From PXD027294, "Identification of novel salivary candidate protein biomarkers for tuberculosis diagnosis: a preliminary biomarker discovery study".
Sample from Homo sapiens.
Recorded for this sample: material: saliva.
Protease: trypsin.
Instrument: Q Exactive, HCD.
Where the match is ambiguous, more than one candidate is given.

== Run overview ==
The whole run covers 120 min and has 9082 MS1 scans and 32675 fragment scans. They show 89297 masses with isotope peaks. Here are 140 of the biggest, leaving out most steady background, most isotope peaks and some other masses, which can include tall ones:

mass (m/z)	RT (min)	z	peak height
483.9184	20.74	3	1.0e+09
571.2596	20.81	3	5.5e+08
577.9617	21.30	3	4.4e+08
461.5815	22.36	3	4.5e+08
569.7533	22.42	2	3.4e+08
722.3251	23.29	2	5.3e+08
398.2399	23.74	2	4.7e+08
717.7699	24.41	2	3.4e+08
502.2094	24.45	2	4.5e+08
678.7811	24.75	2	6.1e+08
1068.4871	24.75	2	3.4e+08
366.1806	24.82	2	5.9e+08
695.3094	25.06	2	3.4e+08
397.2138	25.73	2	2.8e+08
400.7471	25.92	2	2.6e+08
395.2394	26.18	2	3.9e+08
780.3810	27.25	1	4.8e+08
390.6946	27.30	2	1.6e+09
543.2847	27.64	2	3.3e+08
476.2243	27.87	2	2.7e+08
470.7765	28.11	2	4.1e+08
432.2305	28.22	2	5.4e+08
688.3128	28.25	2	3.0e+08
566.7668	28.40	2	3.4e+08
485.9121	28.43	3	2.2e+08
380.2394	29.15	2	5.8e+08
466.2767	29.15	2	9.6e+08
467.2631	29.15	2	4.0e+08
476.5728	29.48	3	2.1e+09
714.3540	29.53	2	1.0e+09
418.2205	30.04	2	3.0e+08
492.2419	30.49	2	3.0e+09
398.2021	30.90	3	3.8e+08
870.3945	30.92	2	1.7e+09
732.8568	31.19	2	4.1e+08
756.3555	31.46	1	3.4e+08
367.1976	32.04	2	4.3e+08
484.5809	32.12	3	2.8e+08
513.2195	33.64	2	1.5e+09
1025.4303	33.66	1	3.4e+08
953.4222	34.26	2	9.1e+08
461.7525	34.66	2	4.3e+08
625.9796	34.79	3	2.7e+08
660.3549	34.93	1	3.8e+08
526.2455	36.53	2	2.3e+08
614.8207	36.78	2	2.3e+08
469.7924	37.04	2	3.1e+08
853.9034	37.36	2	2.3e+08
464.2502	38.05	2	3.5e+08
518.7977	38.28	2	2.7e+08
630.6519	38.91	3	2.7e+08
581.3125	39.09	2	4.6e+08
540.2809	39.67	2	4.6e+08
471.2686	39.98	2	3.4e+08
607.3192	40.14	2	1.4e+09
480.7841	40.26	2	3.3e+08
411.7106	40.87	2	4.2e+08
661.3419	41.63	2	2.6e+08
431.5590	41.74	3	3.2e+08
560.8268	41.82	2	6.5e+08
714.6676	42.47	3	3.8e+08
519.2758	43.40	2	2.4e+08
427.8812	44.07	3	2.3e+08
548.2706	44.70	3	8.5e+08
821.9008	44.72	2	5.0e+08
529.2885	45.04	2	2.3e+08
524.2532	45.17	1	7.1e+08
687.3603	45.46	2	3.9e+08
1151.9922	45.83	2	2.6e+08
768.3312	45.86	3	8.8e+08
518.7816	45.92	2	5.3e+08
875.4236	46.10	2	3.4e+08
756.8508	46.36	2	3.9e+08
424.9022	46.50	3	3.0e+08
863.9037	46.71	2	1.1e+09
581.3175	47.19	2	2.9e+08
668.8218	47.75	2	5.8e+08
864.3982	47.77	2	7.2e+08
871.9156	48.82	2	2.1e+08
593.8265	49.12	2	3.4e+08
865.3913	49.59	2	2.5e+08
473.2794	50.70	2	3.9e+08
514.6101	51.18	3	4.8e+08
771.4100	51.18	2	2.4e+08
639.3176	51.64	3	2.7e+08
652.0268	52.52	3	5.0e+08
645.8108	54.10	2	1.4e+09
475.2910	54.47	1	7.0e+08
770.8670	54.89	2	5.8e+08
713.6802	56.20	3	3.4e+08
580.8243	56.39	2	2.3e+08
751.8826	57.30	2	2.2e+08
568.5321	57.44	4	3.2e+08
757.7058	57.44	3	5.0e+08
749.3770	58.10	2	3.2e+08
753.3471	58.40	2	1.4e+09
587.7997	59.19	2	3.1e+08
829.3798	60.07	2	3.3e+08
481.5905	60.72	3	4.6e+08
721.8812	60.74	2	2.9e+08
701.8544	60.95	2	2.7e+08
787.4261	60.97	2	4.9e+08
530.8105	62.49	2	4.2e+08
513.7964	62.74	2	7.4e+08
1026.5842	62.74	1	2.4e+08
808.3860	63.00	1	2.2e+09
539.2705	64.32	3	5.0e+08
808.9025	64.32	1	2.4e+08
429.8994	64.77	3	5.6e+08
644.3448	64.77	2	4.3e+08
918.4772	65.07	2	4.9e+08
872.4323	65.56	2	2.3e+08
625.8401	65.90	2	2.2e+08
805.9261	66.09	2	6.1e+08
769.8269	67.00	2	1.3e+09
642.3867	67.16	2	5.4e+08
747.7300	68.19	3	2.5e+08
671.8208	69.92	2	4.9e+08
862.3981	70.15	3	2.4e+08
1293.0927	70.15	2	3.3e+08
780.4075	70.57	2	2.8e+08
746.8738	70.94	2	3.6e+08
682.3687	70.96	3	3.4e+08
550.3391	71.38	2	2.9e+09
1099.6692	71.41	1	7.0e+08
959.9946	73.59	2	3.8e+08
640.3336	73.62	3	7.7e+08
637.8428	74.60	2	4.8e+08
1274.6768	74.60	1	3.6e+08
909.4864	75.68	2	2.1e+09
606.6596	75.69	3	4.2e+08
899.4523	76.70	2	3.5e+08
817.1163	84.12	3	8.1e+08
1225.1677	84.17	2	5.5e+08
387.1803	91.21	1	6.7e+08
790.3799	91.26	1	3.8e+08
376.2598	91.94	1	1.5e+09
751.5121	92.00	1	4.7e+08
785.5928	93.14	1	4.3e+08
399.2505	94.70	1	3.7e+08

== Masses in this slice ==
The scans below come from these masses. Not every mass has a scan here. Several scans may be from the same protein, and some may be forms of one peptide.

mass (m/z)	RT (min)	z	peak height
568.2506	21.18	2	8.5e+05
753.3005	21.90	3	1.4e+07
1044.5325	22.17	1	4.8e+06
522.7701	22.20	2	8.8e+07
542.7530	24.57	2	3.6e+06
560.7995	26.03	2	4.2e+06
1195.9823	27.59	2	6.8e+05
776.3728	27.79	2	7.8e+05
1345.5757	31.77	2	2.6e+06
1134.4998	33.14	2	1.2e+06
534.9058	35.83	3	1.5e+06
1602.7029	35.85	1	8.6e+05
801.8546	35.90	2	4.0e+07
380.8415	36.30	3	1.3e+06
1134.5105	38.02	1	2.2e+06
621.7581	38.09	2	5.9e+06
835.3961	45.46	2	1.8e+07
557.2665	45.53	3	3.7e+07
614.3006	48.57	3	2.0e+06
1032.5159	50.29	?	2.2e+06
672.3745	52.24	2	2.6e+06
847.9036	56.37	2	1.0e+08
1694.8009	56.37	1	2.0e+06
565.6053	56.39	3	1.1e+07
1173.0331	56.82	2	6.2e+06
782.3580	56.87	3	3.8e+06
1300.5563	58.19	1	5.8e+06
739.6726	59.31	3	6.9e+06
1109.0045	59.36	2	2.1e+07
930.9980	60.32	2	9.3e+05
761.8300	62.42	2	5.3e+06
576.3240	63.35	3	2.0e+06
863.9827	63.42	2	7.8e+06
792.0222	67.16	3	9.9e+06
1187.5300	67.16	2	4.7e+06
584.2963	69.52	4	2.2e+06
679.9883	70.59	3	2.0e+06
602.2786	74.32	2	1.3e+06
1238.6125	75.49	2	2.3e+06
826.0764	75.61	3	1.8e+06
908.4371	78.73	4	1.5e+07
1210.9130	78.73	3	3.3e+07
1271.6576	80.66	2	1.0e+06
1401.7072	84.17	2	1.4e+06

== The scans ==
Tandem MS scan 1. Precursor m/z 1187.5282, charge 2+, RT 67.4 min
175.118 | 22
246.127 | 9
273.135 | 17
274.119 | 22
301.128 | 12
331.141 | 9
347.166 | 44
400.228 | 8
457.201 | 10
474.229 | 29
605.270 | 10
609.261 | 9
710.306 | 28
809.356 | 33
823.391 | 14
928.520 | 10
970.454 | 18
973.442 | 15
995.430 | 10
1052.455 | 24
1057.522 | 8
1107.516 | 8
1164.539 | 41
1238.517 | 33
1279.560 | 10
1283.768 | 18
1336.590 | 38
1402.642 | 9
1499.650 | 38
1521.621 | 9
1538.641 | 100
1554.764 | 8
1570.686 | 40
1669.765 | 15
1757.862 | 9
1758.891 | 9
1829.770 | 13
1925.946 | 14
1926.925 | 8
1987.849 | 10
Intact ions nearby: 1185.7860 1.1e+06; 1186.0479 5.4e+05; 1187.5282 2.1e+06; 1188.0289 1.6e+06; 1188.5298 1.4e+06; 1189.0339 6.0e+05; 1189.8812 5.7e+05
Rank 1: LC[Carbamidomethyl]LGTC[Carbamidomethyl]VAYGDGHFITFDGDR (0.99)
Annotation:
- 175.118: y1
- 246.127: a2
- 274.119: b2
- 331.141: internal C[Carbamidomethyl]LG
- 347.166: y3
- 609.261: y5
- 710.306: y6
- 823.391: y7
- 970.454: y8
- 1107.516: y9
- 1164.539: y10
- 1279.560: y11
- 1336.590: y12
- 1499.650: y13
- 1570.686: y14
- 1669.765: y15
- 1829.770: y16
- 1987.849: y18

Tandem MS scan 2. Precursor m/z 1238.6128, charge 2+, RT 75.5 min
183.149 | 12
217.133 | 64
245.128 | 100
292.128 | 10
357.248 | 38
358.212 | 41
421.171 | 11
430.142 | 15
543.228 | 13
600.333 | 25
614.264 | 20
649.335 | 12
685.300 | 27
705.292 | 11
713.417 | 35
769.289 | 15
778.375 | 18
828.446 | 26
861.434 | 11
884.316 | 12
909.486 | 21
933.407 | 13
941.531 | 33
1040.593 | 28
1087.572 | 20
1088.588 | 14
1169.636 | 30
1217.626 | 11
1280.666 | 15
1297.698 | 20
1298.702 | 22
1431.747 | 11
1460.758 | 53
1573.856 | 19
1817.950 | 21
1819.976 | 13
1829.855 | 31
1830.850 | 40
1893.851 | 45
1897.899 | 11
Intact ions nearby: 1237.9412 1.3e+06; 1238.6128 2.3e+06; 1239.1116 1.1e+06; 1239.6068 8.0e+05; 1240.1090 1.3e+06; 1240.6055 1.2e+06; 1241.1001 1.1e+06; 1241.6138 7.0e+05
Rank 1: no reliable match

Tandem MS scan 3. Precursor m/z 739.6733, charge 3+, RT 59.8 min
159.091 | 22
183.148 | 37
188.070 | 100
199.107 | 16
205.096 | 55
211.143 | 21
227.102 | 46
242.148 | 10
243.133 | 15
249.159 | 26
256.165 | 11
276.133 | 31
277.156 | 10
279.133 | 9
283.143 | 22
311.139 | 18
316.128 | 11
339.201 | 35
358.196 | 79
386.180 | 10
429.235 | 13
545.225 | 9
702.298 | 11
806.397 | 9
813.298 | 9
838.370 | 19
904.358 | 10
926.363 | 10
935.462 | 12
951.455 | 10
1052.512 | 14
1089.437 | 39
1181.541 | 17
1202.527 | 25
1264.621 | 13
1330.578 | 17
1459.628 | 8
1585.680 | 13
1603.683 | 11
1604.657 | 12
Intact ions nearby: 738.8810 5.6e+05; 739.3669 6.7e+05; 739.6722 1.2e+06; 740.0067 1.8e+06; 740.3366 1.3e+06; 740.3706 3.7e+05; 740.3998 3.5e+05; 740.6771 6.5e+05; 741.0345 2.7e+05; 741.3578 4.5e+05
Rank 1: YLC[Carbamidomethyl]GAHSDGQLQEGSPIQAW (0.99)
Annotation:
- 159.091: immonium W
- 205.096: y1
- 249.159: a2
- 276.133: y2
- 277.156: b2
- 339.201: internal PIQ
- 386.180: y3-18
- 545.225: b10^2+
- 702.298: b6
- 904.358: b8
- 1089.437: b10
- 1202.527: b11
- 1330.578: b12
- 1459.628: b13
- 1585.680: b15-18
- 1603.683: b15

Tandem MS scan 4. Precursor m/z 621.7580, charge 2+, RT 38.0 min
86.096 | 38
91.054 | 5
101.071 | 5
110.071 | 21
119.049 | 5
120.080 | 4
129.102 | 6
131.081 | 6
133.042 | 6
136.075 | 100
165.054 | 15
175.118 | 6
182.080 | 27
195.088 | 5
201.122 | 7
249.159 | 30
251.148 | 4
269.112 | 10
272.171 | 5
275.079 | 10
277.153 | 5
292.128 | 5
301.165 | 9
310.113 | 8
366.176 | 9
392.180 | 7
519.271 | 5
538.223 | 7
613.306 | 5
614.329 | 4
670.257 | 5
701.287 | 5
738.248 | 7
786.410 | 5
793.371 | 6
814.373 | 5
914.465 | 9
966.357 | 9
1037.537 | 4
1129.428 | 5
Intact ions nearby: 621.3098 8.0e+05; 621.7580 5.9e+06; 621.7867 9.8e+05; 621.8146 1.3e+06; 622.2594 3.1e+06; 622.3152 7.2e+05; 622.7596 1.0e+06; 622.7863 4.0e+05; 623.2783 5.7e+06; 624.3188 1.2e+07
Rank 1: LYDLHGDC[Carbamidomethyl]SY (0.99)
Annotation:
- 86.096: immonium L/I
- 110.071: immonium H
- 133.042: immonium C(cam)
- 136.075: immonium Y
- 182.080: y1
- 195.088: internal HG
- 249.159: a2
- 251.148: internal LH
- 269.112: y2
- 277.153: b2
- 310.113: internal HGD
- 366.176: internal DLH
- 392.180: b3
- 738.248: y6
- 814.373: b7
- 966.357: y8
- 1129.428: y9

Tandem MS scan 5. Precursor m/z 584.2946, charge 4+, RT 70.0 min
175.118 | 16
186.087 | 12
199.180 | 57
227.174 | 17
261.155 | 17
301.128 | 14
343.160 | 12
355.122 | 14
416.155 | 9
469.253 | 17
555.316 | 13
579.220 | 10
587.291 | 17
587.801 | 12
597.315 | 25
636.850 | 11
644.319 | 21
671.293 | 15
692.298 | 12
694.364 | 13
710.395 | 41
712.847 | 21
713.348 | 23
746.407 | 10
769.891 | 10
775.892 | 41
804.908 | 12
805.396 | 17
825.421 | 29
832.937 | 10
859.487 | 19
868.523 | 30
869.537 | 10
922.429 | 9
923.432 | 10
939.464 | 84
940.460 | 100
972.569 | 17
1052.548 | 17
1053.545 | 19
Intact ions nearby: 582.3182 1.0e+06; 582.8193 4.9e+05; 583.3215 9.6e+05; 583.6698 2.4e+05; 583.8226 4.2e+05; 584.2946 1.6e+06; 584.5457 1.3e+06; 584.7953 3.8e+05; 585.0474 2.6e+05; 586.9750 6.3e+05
Rank 1: NAEENLIYDYHLIDKLENK (0.99)
Annotation:
- 186.087: b2
- 261.155: y2
- 555.316: y9^2+
- 636.850: y10^2+
- 671.293: b6
- 694.364: y11^2+
- 746.407: y6
- 775.892: y12^2+
- 859.487: y7
- 972.569: y8

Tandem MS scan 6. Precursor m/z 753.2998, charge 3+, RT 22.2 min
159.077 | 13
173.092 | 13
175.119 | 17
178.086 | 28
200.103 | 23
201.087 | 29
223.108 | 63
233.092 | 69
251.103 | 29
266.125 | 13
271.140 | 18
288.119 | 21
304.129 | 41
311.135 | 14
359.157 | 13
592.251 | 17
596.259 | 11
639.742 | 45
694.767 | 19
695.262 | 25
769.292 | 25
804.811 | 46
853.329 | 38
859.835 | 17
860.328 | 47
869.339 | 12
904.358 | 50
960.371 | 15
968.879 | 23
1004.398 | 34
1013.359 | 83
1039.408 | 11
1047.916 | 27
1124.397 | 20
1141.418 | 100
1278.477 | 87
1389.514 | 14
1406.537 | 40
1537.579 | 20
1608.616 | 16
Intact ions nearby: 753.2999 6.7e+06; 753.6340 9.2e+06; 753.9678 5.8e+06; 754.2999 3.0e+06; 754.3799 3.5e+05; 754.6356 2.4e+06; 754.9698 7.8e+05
Rank 1: YSAEAQAMQHQC[Carbamidomethyl]TC[Carbamidomethyl]C[Carbamidomethyl]QER (0.99)
Annotation:
- 159.077: internal SA
- 173.092: internal AE-28
- 175.119: y1
- 200.103: internal AQ
- 201.087: internal AE
- 223.108: a2
- 233.092: b2-18
- 251.103: b2
- 266.125: internal QH
- 271.140: internal AQA
- 288.119: y4-17^2+
- 304.129: b3-18
- 359.157: internal SAEA
- 592.251: y4
- 639.742: y9^2+
- 694.767: b12-17^2+
- 695.262: y10-17^2+
- 769.292: y11^2+
- 804.811: y12^2+
- 853.329: y6
- 859.835: y13-18^2+
- 860.328: y13-17^2+
- 904.358: y14^2+
- 960.371: y15-17^2+
- 968.879: y15^2+
- 1004.398: y16^2+
- 1013.359: y7
- 1039.408: y17-17^2+
- 1047.916: y17^2+
- 1124.397: y8-17
- 1141.418: y8
- 1278.477: y9
- 1389.514: y10-17
- 1406.537: y10
- 1537.579: y11
- 1608.616: y12

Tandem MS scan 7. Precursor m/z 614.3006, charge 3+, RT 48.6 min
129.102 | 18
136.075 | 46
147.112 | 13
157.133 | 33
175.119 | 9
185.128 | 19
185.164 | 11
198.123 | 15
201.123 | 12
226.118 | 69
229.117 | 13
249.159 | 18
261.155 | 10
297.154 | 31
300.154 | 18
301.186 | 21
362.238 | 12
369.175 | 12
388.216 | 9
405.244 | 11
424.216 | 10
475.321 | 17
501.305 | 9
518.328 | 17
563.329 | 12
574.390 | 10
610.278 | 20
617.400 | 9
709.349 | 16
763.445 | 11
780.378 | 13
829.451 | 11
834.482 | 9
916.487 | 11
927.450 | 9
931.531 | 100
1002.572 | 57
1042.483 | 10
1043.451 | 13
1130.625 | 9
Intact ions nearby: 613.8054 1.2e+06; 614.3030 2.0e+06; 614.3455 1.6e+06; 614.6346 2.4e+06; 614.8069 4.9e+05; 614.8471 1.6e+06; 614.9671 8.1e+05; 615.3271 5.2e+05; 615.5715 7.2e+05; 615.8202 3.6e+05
Rank 1: LYDLHGDC[Carbamidomethyl]SYVLSK[Carbamyl]K (0.40)
Annotation:
- 129.102: y1-18
- 136.075: immonium Y
- 147.112: y1
- 249.159: a2
- 301.186: y2-17
- 388.216: y3-17
- 405.244: y3
- 501.305: y4-17
- 518.328: y4
- 617.400: y5
- 763.445: y6-17

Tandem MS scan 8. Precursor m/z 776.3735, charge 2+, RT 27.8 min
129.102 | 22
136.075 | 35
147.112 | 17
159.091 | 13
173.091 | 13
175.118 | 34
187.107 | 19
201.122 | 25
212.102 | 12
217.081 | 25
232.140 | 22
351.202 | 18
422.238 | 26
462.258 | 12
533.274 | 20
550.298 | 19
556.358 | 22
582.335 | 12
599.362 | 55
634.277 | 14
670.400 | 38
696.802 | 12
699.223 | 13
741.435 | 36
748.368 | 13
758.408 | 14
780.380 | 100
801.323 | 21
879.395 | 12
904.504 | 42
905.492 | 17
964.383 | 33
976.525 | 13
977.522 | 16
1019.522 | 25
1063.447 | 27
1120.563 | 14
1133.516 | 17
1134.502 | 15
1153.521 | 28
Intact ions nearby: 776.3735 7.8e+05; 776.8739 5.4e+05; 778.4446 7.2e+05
Rank 1: TDGGTTDYAAPVK[Carbamyl]GR (0.90)
Annotation:
- 136.075: immonium Y
- 175.118: y1
- 217.081: b2
- 232.140: y2
- 582.335: y5-17
- 599.362: y5
- 670.400: y6
- 741.435: y7
- 904.504: y8
- 1019.522: y9
- 1120.563: y10

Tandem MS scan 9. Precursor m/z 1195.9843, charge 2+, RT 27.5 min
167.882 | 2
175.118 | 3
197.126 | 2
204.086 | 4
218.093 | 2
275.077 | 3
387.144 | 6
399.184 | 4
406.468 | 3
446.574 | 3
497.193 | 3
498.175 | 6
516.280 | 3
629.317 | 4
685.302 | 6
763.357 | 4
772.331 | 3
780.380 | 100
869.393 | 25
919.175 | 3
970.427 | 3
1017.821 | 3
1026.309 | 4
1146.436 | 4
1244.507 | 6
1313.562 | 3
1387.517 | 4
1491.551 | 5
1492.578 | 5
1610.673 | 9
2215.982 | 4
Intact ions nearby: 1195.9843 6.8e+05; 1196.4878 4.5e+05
Rank 1: VPTAENC[Carbamidomethyl]QSC[Carbamidomethyl]NC[Carbamidomethyl]TPSGIQC[Carbamidomethyl]AH (0.90)
Annotation:
- 197.126: b2
- 387.144: y3
- 399.184: internal PTAE
- 498.175: y4-17
- 685.302: y6
- 772.331: b7
- 869.393: y8
- 970.427: y9
- 1146.436: y20^2+
- 1244.507: y11
- 1387.517: y12-17
- 1491.551: y13

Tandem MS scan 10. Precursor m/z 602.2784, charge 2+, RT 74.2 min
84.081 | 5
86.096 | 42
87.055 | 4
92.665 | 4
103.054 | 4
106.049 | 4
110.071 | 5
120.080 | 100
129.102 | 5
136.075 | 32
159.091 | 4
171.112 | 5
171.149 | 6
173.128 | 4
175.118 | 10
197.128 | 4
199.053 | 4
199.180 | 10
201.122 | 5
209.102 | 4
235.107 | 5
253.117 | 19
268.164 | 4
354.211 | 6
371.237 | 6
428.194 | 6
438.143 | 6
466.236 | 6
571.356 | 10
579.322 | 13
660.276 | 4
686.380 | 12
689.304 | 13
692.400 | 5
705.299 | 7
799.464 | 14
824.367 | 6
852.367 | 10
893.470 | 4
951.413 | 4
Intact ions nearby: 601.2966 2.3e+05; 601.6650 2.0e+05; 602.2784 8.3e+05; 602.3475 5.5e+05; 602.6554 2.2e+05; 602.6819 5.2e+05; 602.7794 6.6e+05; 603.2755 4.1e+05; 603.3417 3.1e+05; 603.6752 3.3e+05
Rank 1: FPGLC[Carbamidomethyl]NYVFS (0.70)
Annotation:
- 86.096: immonium L/I
- 87.055: immonium N
- 106.049: y1
- 120.080: immonium F
- 136.075: immonium Y
- 171.112: internal GL
- 235.107: y2-18
- 253.117: y2
- 268.164: internal PGL
- 428.194: internal PGLC[Carbamidomethyl]
- 438.143: internal C[Carbamidomethyl]NY
- 689.304: b6
- 705.299: internal PGLC[Carbamidomethyl]NY
- 852.367: b7

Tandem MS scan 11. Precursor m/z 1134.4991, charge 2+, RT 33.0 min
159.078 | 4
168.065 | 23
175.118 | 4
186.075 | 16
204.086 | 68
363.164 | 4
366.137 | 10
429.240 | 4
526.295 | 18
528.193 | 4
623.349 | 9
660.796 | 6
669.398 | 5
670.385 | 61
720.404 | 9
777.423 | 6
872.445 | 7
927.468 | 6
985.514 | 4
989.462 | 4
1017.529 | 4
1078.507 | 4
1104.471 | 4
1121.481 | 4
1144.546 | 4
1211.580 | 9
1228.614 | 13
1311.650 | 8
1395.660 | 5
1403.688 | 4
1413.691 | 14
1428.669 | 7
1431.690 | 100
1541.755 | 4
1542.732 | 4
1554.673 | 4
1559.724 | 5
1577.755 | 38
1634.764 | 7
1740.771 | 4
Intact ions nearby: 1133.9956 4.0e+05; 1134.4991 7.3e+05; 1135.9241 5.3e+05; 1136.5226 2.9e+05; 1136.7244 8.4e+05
Rank 1: EN[Glycan:HexNAc2Hex3Fuc1]ISDPTSPLR via the M+1 peak (0.90)
Annotation:
- 168.065: HexNAc-2H2O oxonium
- 175.118: y1
- 186.075: HexNAc-H2O oxonium
- 204.086: HexNAc oxonium
- 366.137: HexHexNAc oxonium
- 528.193: Hex2HexNAc oxonium
- 670.385: y6
- 872.445: y8
- 985.514: y9
- 1228.614: Y0
- 1431.690: Y1
- 1577.755: Y1+Fuc
- 1634.764: Y2

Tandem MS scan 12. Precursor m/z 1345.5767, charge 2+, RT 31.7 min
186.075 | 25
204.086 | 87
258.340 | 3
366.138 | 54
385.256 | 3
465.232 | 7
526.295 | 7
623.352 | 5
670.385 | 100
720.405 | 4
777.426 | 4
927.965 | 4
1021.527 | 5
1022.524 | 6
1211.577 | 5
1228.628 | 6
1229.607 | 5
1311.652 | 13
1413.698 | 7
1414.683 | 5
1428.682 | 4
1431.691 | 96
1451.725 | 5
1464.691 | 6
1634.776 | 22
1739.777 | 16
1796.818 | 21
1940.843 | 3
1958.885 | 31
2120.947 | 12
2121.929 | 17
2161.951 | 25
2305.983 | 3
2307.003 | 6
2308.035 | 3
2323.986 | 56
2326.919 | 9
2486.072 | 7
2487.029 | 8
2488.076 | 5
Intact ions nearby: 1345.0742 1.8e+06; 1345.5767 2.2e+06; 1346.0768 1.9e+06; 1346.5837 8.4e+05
Rank 1: EN[Glycan:HexNAc4Hex4]ISDPTSPLR via the M+1 peak (0.90)
Annotation:
- 186.075: HexNAc-H2O oxonium
- 204.086: HexNAc oxonium
- 366.138: HexHexNAc oxonium
- 385.256: y3
- 670.385: y6
- 1228.628: Y0
- 1431.691: Y1
- 1634.776: Y2
- 1796.818: Y3
- 1958.885: Y4
- 2120.947: Y5

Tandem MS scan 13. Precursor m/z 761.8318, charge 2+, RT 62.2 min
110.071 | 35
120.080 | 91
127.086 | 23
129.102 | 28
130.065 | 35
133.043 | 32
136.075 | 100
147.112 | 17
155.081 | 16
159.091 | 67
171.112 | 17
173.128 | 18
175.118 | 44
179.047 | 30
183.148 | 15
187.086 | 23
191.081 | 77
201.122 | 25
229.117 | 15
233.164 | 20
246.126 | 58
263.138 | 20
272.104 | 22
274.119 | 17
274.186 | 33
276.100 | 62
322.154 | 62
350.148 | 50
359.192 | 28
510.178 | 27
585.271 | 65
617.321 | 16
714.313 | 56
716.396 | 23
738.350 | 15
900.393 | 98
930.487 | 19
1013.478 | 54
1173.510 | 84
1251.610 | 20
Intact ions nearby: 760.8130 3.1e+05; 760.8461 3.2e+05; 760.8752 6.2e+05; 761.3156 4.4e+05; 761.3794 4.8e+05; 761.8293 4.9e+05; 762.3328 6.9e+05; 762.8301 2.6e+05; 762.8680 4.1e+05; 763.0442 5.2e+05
Rank 1: YWC[Carbamidomethyl]LWEGAQN[Ammonia-loss]GR (0.45); else YWC[Carbamidomethyl]LWEGAQ[Ammonia-loss]NGR (0.25)
Too few site-determining ions to place the modification firmly.
Annotation for the leading candidate:
- 133.043: immonium C(cam)
- 136.075: immonium Y
- 159.091: immonium W
- 175.118: y1
- 246.126: internal C[Carbamidomethyl]L-28
- 274.119: internal C[Carbamidomethyl]L
- 322.154: a2
- 350.148: b2
- 510.178: b3
- 585.271: y6
- 714.313: y7
- 900.393: y8
- 1013.478: y9
- 1173.510: y10

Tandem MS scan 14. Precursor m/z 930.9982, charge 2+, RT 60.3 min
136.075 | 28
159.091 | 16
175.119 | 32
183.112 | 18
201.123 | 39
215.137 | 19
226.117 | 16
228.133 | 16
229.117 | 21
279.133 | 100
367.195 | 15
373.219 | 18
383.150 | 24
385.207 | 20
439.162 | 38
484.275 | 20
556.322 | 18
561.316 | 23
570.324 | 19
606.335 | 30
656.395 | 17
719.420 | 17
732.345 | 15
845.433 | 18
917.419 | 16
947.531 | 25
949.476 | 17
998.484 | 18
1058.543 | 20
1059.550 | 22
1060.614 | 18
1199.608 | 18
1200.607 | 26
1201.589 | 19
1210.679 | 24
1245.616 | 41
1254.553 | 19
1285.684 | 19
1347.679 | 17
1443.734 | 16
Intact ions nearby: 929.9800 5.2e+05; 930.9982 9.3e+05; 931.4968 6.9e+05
Rank 1: SPTVVKGVAGGSVAVLC[Carbamidomethyl]PY (0.85)
Annotation:
- 136.075: immonium Y
- 228.133: internal GVA
- 279.133: y2
- 367.195: b4-18
- 385.207: b4
- 439.162: y3
- 484.275: b5
- 561.316: b13-18^2+
- 570.324: b13^2+
- 1210.679: b14

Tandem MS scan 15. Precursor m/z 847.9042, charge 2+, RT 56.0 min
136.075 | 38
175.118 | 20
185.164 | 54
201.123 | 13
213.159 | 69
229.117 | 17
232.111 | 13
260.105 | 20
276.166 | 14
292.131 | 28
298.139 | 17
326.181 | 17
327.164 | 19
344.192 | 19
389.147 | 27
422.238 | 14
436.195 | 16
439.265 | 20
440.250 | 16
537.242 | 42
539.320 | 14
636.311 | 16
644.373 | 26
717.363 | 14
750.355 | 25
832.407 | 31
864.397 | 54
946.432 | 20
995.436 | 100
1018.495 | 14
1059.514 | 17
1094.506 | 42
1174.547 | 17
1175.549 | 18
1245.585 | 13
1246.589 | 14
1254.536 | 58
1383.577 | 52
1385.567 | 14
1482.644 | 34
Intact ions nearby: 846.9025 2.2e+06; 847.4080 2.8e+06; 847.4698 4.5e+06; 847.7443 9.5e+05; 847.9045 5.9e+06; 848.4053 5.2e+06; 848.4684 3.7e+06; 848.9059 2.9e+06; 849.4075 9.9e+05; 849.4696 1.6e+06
Rank 1: LVVEC[Carbamidomethyl]VMNNVTC[Carbamidomethyl]TR (0.99)
Annotation:
- 175.118: y1
- 185.164: a2
- 201.123: internal VT
- 213.159: b2
- 229.117: internal VE
- 232.111: internal C[Carbamidomethyl]V-28
- 260.105: internal C[Carbamidomethyl]V
- 276.166: y2
- 389.147: internal VEC[Carbamidomethyl]
- 436.195: y3
- 537.242: y4
- 636.311: y5
- 750.355: y6
- 864.397: y7
- 995.436: y8
- 1094.506: y9
- 1254.536: y10
- 1383.577: y11
- 1482.644: y12

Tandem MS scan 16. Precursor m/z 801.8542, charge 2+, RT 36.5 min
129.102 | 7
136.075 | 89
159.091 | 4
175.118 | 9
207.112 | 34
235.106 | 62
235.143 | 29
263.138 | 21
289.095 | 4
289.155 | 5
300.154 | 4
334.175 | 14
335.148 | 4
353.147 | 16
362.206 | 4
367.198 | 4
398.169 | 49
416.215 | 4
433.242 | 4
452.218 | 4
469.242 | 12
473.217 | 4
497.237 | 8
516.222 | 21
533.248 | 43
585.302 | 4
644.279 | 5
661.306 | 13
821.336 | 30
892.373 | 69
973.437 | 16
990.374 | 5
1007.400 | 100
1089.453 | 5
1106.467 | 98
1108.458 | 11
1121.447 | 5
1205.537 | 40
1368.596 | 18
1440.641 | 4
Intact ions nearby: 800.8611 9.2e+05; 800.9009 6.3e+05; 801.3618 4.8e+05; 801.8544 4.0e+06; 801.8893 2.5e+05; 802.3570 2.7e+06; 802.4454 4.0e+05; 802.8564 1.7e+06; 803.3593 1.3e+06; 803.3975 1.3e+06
Rank 1: YAYVVDAC[Carbamidomethyl]QPTC[Carbamidomethyl]R (0.99)
Annotation:
- 136.075: immonium Y
- 175.118: y1
- 207.112: a2
- 235.106: b2
- 235.143: internal YV-28
- 263.138: internal YV
- 289.095: internal C[Carbamidomethyl]Q
- 334.175: internal AYV
- 335.148: y2
- 362.206: internal YVV
- 398.169: b3
- 433.242: internal AYVV
- 469.242: a4
- 497.237: b4
- 516.222: y4-17
- 533.248: y4
- 644.279: y5-17
- 661.306: y5
- 821.336: y6
- 892.373: y7
- 990.374: y8-17
- 1007.400: y8
- 1106.467: y9
- 1205.537: y10
- 1368.596: y11

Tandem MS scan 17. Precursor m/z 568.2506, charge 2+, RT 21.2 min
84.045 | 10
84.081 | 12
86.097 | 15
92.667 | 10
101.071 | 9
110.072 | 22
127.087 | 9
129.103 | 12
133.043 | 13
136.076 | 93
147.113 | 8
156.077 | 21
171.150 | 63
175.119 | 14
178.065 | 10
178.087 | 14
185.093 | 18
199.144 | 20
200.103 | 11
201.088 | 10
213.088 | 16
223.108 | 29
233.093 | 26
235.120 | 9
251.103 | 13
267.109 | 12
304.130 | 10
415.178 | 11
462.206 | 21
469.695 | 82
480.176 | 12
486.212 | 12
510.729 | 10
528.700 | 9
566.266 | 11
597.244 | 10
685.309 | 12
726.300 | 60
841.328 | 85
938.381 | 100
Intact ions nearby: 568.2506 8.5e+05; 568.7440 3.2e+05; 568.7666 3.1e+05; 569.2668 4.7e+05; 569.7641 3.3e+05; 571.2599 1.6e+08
Rank 1: YSAEAQAMQH (0.90)
Annotation:
- 84.045: immonium E-18
- 101.071: immonium Q
- 110.072: immonium H
- 136.076: immonium Y
- 156.077: y1
- 223.108: a2
- 233.093: b2-18
- 251.103: b2
- 267.109: y2-17
- 304.130: b3-18
- 415.178: y3
- 486.212: y4
- 597.244: y5-17
- 685.309: y6

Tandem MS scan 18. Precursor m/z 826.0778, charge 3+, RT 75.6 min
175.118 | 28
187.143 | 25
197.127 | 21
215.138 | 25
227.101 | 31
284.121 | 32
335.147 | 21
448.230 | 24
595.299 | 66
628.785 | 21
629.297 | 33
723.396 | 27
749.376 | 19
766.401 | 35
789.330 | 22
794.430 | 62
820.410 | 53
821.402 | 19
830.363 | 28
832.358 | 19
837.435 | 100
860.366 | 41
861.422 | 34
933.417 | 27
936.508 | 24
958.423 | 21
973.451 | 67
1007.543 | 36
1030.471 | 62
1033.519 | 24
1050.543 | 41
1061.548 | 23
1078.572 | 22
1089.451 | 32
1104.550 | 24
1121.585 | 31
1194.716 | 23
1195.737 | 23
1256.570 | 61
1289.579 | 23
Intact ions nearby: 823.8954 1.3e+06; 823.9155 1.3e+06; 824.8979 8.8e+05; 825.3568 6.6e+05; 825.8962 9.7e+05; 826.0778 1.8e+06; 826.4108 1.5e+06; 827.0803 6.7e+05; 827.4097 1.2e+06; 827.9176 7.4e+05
Rank 1: GSVTFHC[Carbamidomethyl]ALGPEVANVAK[Carbamyl]FLC[Carbamidomethyl]R (0.90)
Annotation:
- 175.118: y1
- 227.101: internal PE
- 284.121: internal GPE
- 335.147: y2
- 448.230: y3
- 595.299: y4
- 628.785: b12^2+
- 629.297: b6
- 749.376: y5-17
- 766.401: y5
- 789.330: b7
- 837.435: y6
- 860.366: b8
- 936.508: y7
- 973.451: b9
- 1030.471: b10
- 1033.519: y8-17
- 1050.543: y8
- 1104.550: y9-17
- 1121.585: y9
- 1256.570: b12

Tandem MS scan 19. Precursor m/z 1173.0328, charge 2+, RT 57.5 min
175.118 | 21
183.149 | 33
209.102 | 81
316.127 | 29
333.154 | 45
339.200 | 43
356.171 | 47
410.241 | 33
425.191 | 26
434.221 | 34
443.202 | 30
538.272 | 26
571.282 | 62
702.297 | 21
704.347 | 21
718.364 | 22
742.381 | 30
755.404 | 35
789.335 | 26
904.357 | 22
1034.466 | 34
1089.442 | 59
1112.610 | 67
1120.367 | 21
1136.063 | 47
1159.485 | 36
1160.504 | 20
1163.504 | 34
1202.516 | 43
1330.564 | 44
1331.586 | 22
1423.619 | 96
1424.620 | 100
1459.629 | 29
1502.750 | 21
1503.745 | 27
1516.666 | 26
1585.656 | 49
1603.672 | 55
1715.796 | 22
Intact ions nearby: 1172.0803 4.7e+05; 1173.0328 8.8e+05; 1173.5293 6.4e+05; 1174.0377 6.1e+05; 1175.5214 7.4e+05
Relative to scan 3, the neutral mass is about 128.05 Da heavier. Shared peaks include that scan's b6, b8, b10, b11, b12, b13 and b15. Moved by the same mass: scan 3's y1 to 333.154 (y2 here).
Rank 1: YLC[Carbamidomethyl]GAHSDGQLQEGSPIQAWQ (0.99)
Annotation:
- 316.127: y2-17
- 333.154: y2
- 339.200: internal PIQ
- 410.241: internal PIQA
- 702.297: b6
- 742.381: y6
- 789.335: b7
- 904.357: b8
- 1089.442: b10
- 1202.516: b11
- 1330.564: b12
- 1459.629: b13
- 1516.666: b14
- 1585.656: b15-18
- 1603.672: b15

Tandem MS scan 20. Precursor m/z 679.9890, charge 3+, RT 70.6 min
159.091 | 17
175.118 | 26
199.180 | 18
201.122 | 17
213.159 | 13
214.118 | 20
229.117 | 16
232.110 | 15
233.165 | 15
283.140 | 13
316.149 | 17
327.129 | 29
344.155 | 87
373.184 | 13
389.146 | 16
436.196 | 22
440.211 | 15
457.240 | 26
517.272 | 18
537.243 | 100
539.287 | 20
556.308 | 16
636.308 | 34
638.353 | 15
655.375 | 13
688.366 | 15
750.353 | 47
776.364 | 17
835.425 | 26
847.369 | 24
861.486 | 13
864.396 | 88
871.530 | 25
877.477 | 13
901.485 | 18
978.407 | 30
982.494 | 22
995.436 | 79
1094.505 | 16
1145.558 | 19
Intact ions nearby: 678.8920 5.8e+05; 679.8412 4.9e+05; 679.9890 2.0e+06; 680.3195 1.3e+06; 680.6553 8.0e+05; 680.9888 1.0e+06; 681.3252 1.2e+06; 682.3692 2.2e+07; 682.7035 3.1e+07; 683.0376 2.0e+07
Against scan 15, the neutral mass is about 343.15 Da heavier. Shared peaks include scan 15's y1, y3, y4, y5, y6, y7, y8 and y9. Moved by the same mass: that scan's b2 to 556.308 (b5 here).
Rank 1: DGK[Carbamyl]LVVEC[Carbamidomethyl]VMNNVTC[Carbamidomethyl]TR (0.80); else [Carbamyl]-DGKLVVEC[Carbamidomethyl]VMNNVTC[Carbamidomethyl]TR (0.10)
Too few site-determining ions to place the modification firmly.
Annotation for the leading candidate:
- 175.118: y1
- 201.122: internal VT
- 213.159: internal LV
- 214.118: internal NV
- 229.117: internal VE
- 327.129: b3-17
- 344.155: b3
- 389.146: internal VEC[Carbamidomethyl]
- 436.196: y3
- 440.211: b4-17
- 457.240: b4
- 537.243: y4
- 556.308: b5
- 636.308: y5
- 638.353: b6-17
- 655.375: b6
- 750.353: y6
- 847.369: y7-17
- 864.396: y7
- 978.407: y8-17
- 995.436: y8
- 1094.505: y9

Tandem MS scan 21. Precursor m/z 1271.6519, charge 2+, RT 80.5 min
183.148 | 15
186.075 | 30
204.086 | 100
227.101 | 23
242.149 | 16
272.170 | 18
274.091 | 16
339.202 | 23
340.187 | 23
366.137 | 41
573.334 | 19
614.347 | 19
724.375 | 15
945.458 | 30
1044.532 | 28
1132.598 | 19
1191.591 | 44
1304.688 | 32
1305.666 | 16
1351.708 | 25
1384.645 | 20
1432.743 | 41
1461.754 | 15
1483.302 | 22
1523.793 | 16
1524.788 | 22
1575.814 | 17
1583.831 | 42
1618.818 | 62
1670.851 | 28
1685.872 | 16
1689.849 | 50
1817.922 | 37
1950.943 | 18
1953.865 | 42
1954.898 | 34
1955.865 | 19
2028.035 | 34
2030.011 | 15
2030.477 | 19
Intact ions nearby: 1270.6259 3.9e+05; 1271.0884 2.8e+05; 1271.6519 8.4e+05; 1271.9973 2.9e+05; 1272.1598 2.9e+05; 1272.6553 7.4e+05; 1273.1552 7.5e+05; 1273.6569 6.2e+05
Rank 1: LQEGSPIQAWQLFVNEESTIPR (0.99)
Annotation:
- 242.149: b2
- 272.170: y2
- 339.202: internal PIQ
- 573.334: y5
- 724.375: internal PIQAWQ
- 945.458: y8
- 1044.532: y9
- 1191.591: y10
- 1304.688: y11
- 1351.708: b12
- 1432.743: y12
- 1618.818: y13
- 1689.849: y14
- 1817.922: y15
- 2028.035: y17

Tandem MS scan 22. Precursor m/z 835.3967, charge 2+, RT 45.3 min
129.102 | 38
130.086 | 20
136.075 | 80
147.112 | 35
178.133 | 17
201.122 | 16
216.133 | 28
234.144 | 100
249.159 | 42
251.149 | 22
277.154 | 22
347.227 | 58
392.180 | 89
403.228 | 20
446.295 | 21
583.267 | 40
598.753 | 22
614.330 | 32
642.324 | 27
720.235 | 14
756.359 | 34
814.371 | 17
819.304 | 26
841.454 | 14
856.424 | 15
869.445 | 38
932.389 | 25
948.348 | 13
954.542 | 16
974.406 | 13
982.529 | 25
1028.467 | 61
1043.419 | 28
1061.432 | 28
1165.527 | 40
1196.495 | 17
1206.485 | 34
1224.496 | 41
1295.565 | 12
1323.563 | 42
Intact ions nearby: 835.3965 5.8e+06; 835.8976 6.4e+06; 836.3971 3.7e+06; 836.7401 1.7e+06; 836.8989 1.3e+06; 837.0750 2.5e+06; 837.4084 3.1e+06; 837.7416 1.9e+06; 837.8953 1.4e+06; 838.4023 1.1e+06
Relative to scan 4, the neutral mass is about 427.28 Da heavier. Recurring here: scan 4's b2, b3 and b7. Shifted by that mass: scan 4's y6 to 1165.527 (y10 here).
Rank 1: LYDLHGDC[Carbamidomethyl]SYVLSK (0.99)
Annotation:
- 129.102: y1-18
- 130.086: y1-17
- 136.075: immonium Y
- 147.112: y1
- 201.122: internal LS
- 216.133: y2-18
- 234.144: y2
- 249.159: a2
- 251.149: internal LH
- 277.154: b2
- 347.227: y3
- 392.180: b3
- 446.295: y4
- 583.267: y10^2+
- 614.330: a5
- 642.324: b5
- 814.371: b7
- 856.424: y7
- 974.406: b8
- 1028.467: y9
- 1043.419: b9-18
- 1061.432: b9
- 1165.527: y10
- 1196.495: a10
- 1206.485: b10-18
- 1224.496: b10
- 1295.565: a11
- 1323.563: b11

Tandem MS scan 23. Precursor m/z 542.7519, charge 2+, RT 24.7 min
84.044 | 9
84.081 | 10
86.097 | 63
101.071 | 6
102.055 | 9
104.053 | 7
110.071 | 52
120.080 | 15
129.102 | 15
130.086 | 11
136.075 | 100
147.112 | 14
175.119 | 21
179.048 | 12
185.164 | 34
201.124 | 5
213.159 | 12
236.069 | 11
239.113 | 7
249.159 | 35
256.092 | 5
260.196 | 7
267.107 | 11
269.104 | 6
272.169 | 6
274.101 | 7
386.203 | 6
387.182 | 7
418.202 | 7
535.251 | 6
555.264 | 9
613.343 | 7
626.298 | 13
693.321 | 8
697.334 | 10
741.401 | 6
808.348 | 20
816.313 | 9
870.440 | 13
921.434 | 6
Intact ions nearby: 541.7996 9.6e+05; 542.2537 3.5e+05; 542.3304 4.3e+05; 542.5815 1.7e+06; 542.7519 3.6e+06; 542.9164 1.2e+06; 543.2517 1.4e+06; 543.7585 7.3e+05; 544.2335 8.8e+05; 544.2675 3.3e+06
Rank 1: YLDSAMQEK (0.99)
Annotation:
- 84.044: immonium E-18
- 84.081: immonium K-17
- 86.097: immonium L/I
- 101.071: immonium Q
- 102.055: immonium E
- 104.053: immonium M
- 129.102: y1-18
- 130.086: y1-17
- 136.075: immonium Y
- 147.112: y1
- 249.159: a2
- 256.092: internal DSA-18
- 274.101: internal DSA
- 386.203: y3-18
- 387.182: y3-17
- 535.251: y4
- 693.321: y6
- 808.348: y7
- 921.434: y8

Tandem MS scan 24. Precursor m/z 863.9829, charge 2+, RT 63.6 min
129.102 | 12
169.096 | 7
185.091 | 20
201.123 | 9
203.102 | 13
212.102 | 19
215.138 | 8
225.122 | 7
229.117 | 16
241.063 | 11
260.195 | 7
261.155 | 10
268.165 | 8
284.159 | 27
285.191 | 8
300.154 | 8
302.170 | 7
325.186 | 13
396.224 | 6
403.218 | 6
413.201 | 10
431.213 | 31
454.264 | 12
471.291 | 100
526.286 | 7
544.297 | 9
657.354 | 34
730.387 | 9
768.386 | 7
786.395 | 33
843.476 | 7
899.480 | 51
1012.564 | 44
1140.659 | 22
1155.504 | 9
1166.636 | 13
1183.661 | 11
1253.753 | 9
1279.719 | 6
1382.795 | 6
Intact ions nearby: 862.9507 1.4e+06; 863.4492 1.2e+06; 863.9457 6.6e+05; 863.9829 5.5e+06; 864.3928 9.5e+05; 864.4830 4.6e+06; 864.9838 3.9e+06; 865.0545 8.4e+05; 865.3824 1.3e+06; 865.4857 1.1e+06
Rank 1: TTVEIK[Carbamyl]IIEGEPNLK (0.90)
Annotation:
- 129.102: y1-18
- 185.091: b2-18
- 201.123: internal TV
- 203.102: b2
- 212.102: internal PN
- 229.117: internal VE
- 260.195: y2
- 284.159: b3-18
- 285.191: internal IK[Carbamyl]
- 300.154: internal IEG
- 302.170: b3
- 325.186: internal PNL
- 403.218: a4
- 413.201: b4-18
- 431.213: b4
- 454.264: y4-17
- 471.291: y4
- 526.286: b5-18
- 544.297: b5
- 657.354: y6
- 768.386: y7-18
- 786.395: y7
- 899.480: y8
- 1012.564: y9
- 1166.636: y10-17
- 1183.661: y10
- 1279.719: y11-17

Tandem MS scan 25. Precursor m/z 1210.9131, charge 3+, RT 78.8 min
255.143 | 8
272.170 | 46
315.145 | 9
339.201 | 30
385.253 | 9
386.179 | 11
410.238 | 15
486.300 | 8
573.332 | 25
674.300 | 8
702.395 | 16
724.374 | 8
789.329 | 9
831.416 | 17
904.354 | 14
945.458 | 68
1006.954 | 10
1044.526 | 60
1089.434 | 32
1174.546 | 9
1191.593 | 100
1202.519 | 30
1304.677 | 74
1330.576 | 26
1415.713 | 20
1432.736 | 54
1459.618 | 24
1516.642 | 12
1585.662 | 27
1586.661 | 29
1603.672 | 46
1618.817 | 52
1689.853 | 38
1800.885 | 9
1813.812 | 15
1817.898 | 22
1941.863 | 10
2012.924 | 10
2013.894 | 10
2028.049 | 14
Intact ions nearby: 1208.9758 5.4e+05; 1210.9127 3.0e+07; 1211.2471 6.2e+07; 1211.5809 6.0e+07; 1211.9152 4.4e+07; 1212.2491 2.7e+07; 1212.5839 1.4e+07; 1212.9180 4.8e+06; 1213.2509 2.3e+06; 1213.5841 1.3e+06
Against scan 21, the neutral mass is about 1088.43 Da heavier. Recurring here: scan 21's y9, y10, y11, y12, y13, y14, y15 and y17. Moved by the same mass: that scan's b2 to 1330.576 (b12 here).
Rank 1: YLC[Carbamidomethyl]GAHSDGQLQEGSPIQAWQLFVNEESTIPR (0.99)
Annotation:
- 255.143: y2-17
- 272.170: y2
- 315.145: internal WQ
- 339.201: internal PIQ
- 385.253: y3
- 386.179: internal QAW
- 410.238: internal PIQA
- 486.300: y4
- 573.332: y5
- 724.374: internal PIQAWQ
- 789.329: b7
- 831.416: y7
- 904.354: b8
- 945.458: y8
- 1006.954: b19^2+
- 1044.526: y9
- 1089.434: b10
- 1191.593: y10
- 1202.519: b11
- 1304.677: y11
- 1330.576: b12
- 1415.713: y12-17
- 1432.736: y12
- 1459.618: b13
- 1516.642: b14
- 1585.662: b15-18
- 1586.661: b15-18 iso1
- 1603.672: b15
- 1618.817: y13
- 1689.853: y14
- 1800.885: y15-17
- 1813.812: b17
- 1817.898: y15
- 1941.863: b18
- 2028.049: y17

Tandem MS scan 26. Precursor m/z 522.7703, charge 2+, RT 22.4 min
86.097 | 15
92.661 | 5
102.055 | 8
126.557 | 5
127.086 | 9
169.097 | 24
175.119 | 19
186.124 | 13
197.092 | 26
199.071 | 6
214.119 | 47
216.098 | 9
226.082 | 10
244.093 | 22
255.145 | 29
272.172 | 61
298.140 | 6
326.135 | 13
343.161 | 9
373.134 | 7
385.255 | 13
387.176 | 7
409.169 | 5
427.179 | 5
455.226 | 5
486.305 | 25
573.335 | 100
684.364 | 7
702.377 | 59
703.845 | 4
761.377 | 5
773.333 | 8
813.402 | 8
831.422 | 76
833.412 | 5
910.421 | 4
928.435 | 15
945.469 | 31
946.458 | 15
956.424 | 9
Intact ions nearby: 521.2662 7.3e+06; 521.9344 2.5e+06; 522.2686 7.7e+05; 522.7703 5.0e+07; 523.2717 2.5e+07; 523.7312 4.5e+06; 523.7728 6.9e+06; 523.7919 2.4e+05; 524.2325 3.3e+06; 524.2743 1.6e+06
Relative to scan 21, this peptide measures about 1497.76 Da lighter. Recurring here: that scan's y2, y5 and y8.
Rank 1: VNEESTIPR (0.99)
Annotation:
- 86.097: immonium L/I
- 102.055: immonium E
- 175.119: y1
- 186.124: a2
- 197.092: b2-17
- 214.119: b2
- 216.098: internal NE-28
- 226.082: internal NE-18
- 244.093: internal NE
- 255.145: y2-17
- 272.172: y2
- 326.135: b3-17
- 343.161: b3
- 373.134: internal NEE
- 385.255: y3
- 486.305: y4
- 573.335: y5
- 684.364: y6-18
- 702.377: y6
- 813.402: y7-18
- 831.422: y7
- 928.435: y8-17
- 945.469: y8

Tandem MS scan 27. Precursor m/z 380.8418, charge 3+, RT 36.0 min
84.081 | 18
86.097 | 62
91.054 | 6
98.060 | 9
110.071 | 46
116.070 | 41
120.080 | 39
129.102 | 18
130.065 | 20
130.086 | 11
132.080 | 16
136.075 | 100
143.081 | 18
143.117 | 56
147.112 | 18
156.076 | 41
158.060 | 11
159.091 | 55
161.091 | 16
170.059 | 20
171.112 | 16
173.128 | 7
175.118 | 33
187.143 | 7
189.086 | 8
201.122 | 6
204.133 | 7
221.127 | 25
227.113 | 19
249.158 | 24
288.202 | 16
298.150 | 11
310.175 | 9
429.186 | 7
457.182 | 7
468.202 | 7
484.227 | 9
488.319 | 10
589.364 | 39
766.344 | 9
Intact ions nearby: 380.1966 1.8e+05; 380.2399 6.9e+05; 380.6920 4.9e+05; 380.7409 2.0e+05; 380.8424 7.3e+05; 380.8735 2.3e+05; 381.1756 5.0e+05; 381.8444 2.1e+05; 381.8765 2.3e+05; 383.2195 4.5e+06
Rank 1: STWGDFHYK (0.60)
Annotation:
- 84.081: immonium K-17
- 110.071: immonium H
- 120.080: immonium F
- 129.102: y1-18
- 130.086: y1-17
- 136.075: immonium Y
- 147.112: y1
- 159.091: immonium W
- 161.091: a2
- 189.086: b2
- 310.175: y2
- 457.182: internal GDFH
- 468.202: y7-17^2+
- 766.344: y6

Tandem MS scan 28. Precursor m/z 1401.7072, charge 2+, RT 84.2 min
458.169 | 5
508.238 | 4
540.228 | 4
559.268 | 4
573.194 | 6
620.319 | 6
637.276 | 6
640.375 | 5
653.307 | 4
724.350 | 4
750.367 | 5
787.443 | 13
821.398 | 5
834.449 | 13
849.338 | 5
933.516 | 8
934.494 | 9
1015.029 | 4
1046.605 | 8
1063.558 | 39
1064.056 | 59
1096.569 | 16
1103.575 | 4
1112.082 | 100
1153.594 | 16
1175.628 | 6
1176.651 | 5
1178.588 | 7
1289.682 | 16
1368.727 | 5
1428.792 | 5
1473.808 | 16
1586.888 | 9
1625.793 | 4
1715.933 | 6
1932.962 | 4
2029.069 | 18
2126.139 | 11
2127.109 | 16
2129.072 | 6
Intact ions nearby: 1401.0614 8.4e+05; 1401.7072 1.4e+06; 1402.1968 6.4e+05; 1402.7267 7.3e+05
Rank 1: TDTLQIEDFLEETLGPPDFPSLAPR via the M+1 peak (0.90)
Annotation:
- 559.268: b5
- 640.375: y6
- 787.443: y7
- 1096.569: y10
- 1153.594: y11
- 1625.793: y15

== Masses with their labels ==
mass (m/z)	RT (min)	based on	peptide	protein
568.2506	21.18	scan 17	YSAEAQAMQH	MUC5B
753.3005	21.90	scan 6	YSAEAQAMQHQC[Carbamidomethyl]TC[Carbamidomethyl]C[Carbamidomethyl]QER	MUC5B
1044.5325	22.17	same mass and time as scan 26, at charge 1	VNEESTIPR	PIGR
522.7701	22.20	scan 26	VNEESTIPR	PIGR
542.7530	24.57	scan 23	YLDSAMQEK	CLIC3
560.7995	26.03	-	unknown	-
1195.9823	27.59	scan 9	VPTAENC[Carbamidomethyl]QSC[Carbamidomethyl]NC[Carbamidomethyl]TPSGIQC[Carbamidomethyl]AH	MUC5B
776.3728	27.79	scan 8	TDGGTTDYAAPVK[Carbamyl]GR	IGHV3-15
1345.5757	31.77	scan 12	EN[Glycan:HexNAc4Hex4]ISDPTSPLR via the M+1 peak	JCHAIN
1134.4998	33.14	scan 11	EN[Glycan:HexNAc2Hex3Fuc1]ISDPTSPLR via the M+1 peak	JCHAIN
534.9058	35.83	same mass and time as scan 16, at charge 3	YAYVVDAC[Carbamidomethyl]QPTC[Carbamidomethyl]R	MUC5B
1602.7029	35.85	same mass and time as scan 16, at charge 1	YAYVVDAC[Carbamidomethyl]QPTC[Carbamidomethyl]R	MUC5B
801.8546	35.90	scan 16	YAYVVDAC[Carbamidomethyl]QPTC[Carbamidomethyl]R	MUC5B
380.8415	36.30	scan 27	STWGDFHYK (uncertain)	MUC5B, if the peptide is right
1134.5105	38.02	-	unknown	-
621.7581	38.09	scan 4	LYDLHGDC[Carbamidomethyl]SY	MUC5B
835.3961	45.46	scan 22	LYDLHGDC[Carbamidomethyl]SYVLSK	MUC5B
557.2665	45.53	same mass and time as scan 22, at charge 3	LYDLHGDC[Carbamidomethyl]SYVLSK	MUC5B
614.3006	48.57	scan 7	LYDLHGDC[Carbamidomethyl]SYVLSK[Carbamyl]K (only a guess)	MUC5B, if the peptide is right
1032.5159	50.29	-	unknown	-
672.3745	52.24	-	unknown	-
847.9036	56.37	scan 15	LVVEC[Carbamidomethyl]VMNNVTC[Carbamidomethyl]TR	FABP5
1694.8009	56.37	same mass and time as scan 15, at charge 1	LVVEC[Carbamidomethyl]VMNNVTC[Carbamidomethyl]TR	FABP5
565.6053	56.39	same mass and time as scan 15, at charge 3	LVVEC[Carbamidomethyl]VMNNVTC[Carbamidomethyl]TR	FABP5
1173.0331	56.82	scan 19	YLC[Carbamidomethyl]GAHSDGQLQEGSPIQAWQ	PIGR
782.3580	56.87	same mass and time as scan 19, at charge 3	YLC[Carbamidomethyl]GAHSDGQLQEGSPIQAWQ	PIGR
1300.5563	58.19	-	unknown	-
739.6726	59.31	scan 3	YLC[Carbamidomethyl]GAHSDGQLQEGSPIQAW	PIGR
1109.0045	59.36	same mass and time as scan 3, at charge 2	YLC[Carbamidomethyl]GAHSDGQLQEGSPIQAW	PIGR
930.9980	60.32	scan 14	SPTVVKGVAGGSVAVLC[Carbamidomethyl]PY	PIGR
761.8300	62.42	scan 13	YWC[Carbamidomethyl]LWEGAQN[Ammonia-loss]GR (only a guess)	PIGR, if the peptide is right
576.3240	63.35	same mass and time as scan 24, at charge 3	TTVEIK[Carbamyl]IIEGEPNLK	PIGR
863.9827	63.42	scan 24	TTVEIK[Carbamyl]IIEGEPNLK	PIGR
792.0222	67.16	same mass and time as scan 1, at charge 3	LC[Carbamidomethyl]LGTC[Carbamidomethyl]VAYGDGHFITFDGDR	MUC5B
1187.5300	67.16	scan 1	LC[Carbamidomethyl]LGTC[Carbamidomethyl]VAYGDGHFITFDGDR	MUC5B
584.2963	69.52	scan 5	NAEENLIYDYHLIDKLENK	TCN1
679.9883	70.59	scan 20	DGK[Carbamyl]LVVEC[Carbamidomethyl]VMNNVTC[Carbamidomethyl]TR (site uncertain)	FABP5
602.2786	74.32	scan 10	FPGLC[Carbamidomethyl]NYVFS (uncertain)	MUC5B (or a close relative), if the peptide is right
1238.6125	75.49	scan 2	unknown	-
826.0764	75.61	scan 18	GSVTFHC[Carbamidomethyl]ALGPEVANVAK[Carbamyl]FLC[Carbamidomethyl]R	PIGR
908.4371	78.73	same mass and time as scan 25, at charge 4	YLC[Carbamidomethyl]GAHSDGQLQEGSPIQAWQLFVNEESTIPR	PIGR
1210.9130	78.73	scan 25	YLC[Carbamidomethyl]GAHSDGQLQEGSPIQAWQLFVNEESTIPR	PIGR
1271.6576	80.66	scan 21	LQEGSPIQAWQLFVNEESTIPR	PIGR
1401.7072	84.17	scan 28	TDTLQIEDFLEETLGPPDFPSLAPR via the M+1 peak	CLIC3

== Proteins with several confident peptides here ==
- Scans 1, 4, 6, 9, 16, 17 and 22: 7 peptides of Mucin-5B (MUC5B, Q9HC84). These scans cover residues 440-453, 701-713, 890-910, 1234-1254 and 5691-5708 of its 5762 residues. Scans 7, 10 and 27 may belong here too.
- Scans 3, 14, 18, 19, 21, 24, 25 and 26: 8 peptides of Polymeric immunoglobulin receptor (PIGR, P01833). These scans cover residues 251-272, 323-373 and 451-465 of its 764 residues. Scan 13 may belong here too.
- Scans 15 and 20: 2 peptides of Fatty acid-binding protein 5 (FABP5, Q01469). These scans cover residues 113-129 of its 135 residues.
- Scans 23 and 28: 2 peptides of Chloride intracellular channel protein 3 (CLIC3, O95833). These scans cover residues 73-97 and 205-213 of its 236 residues.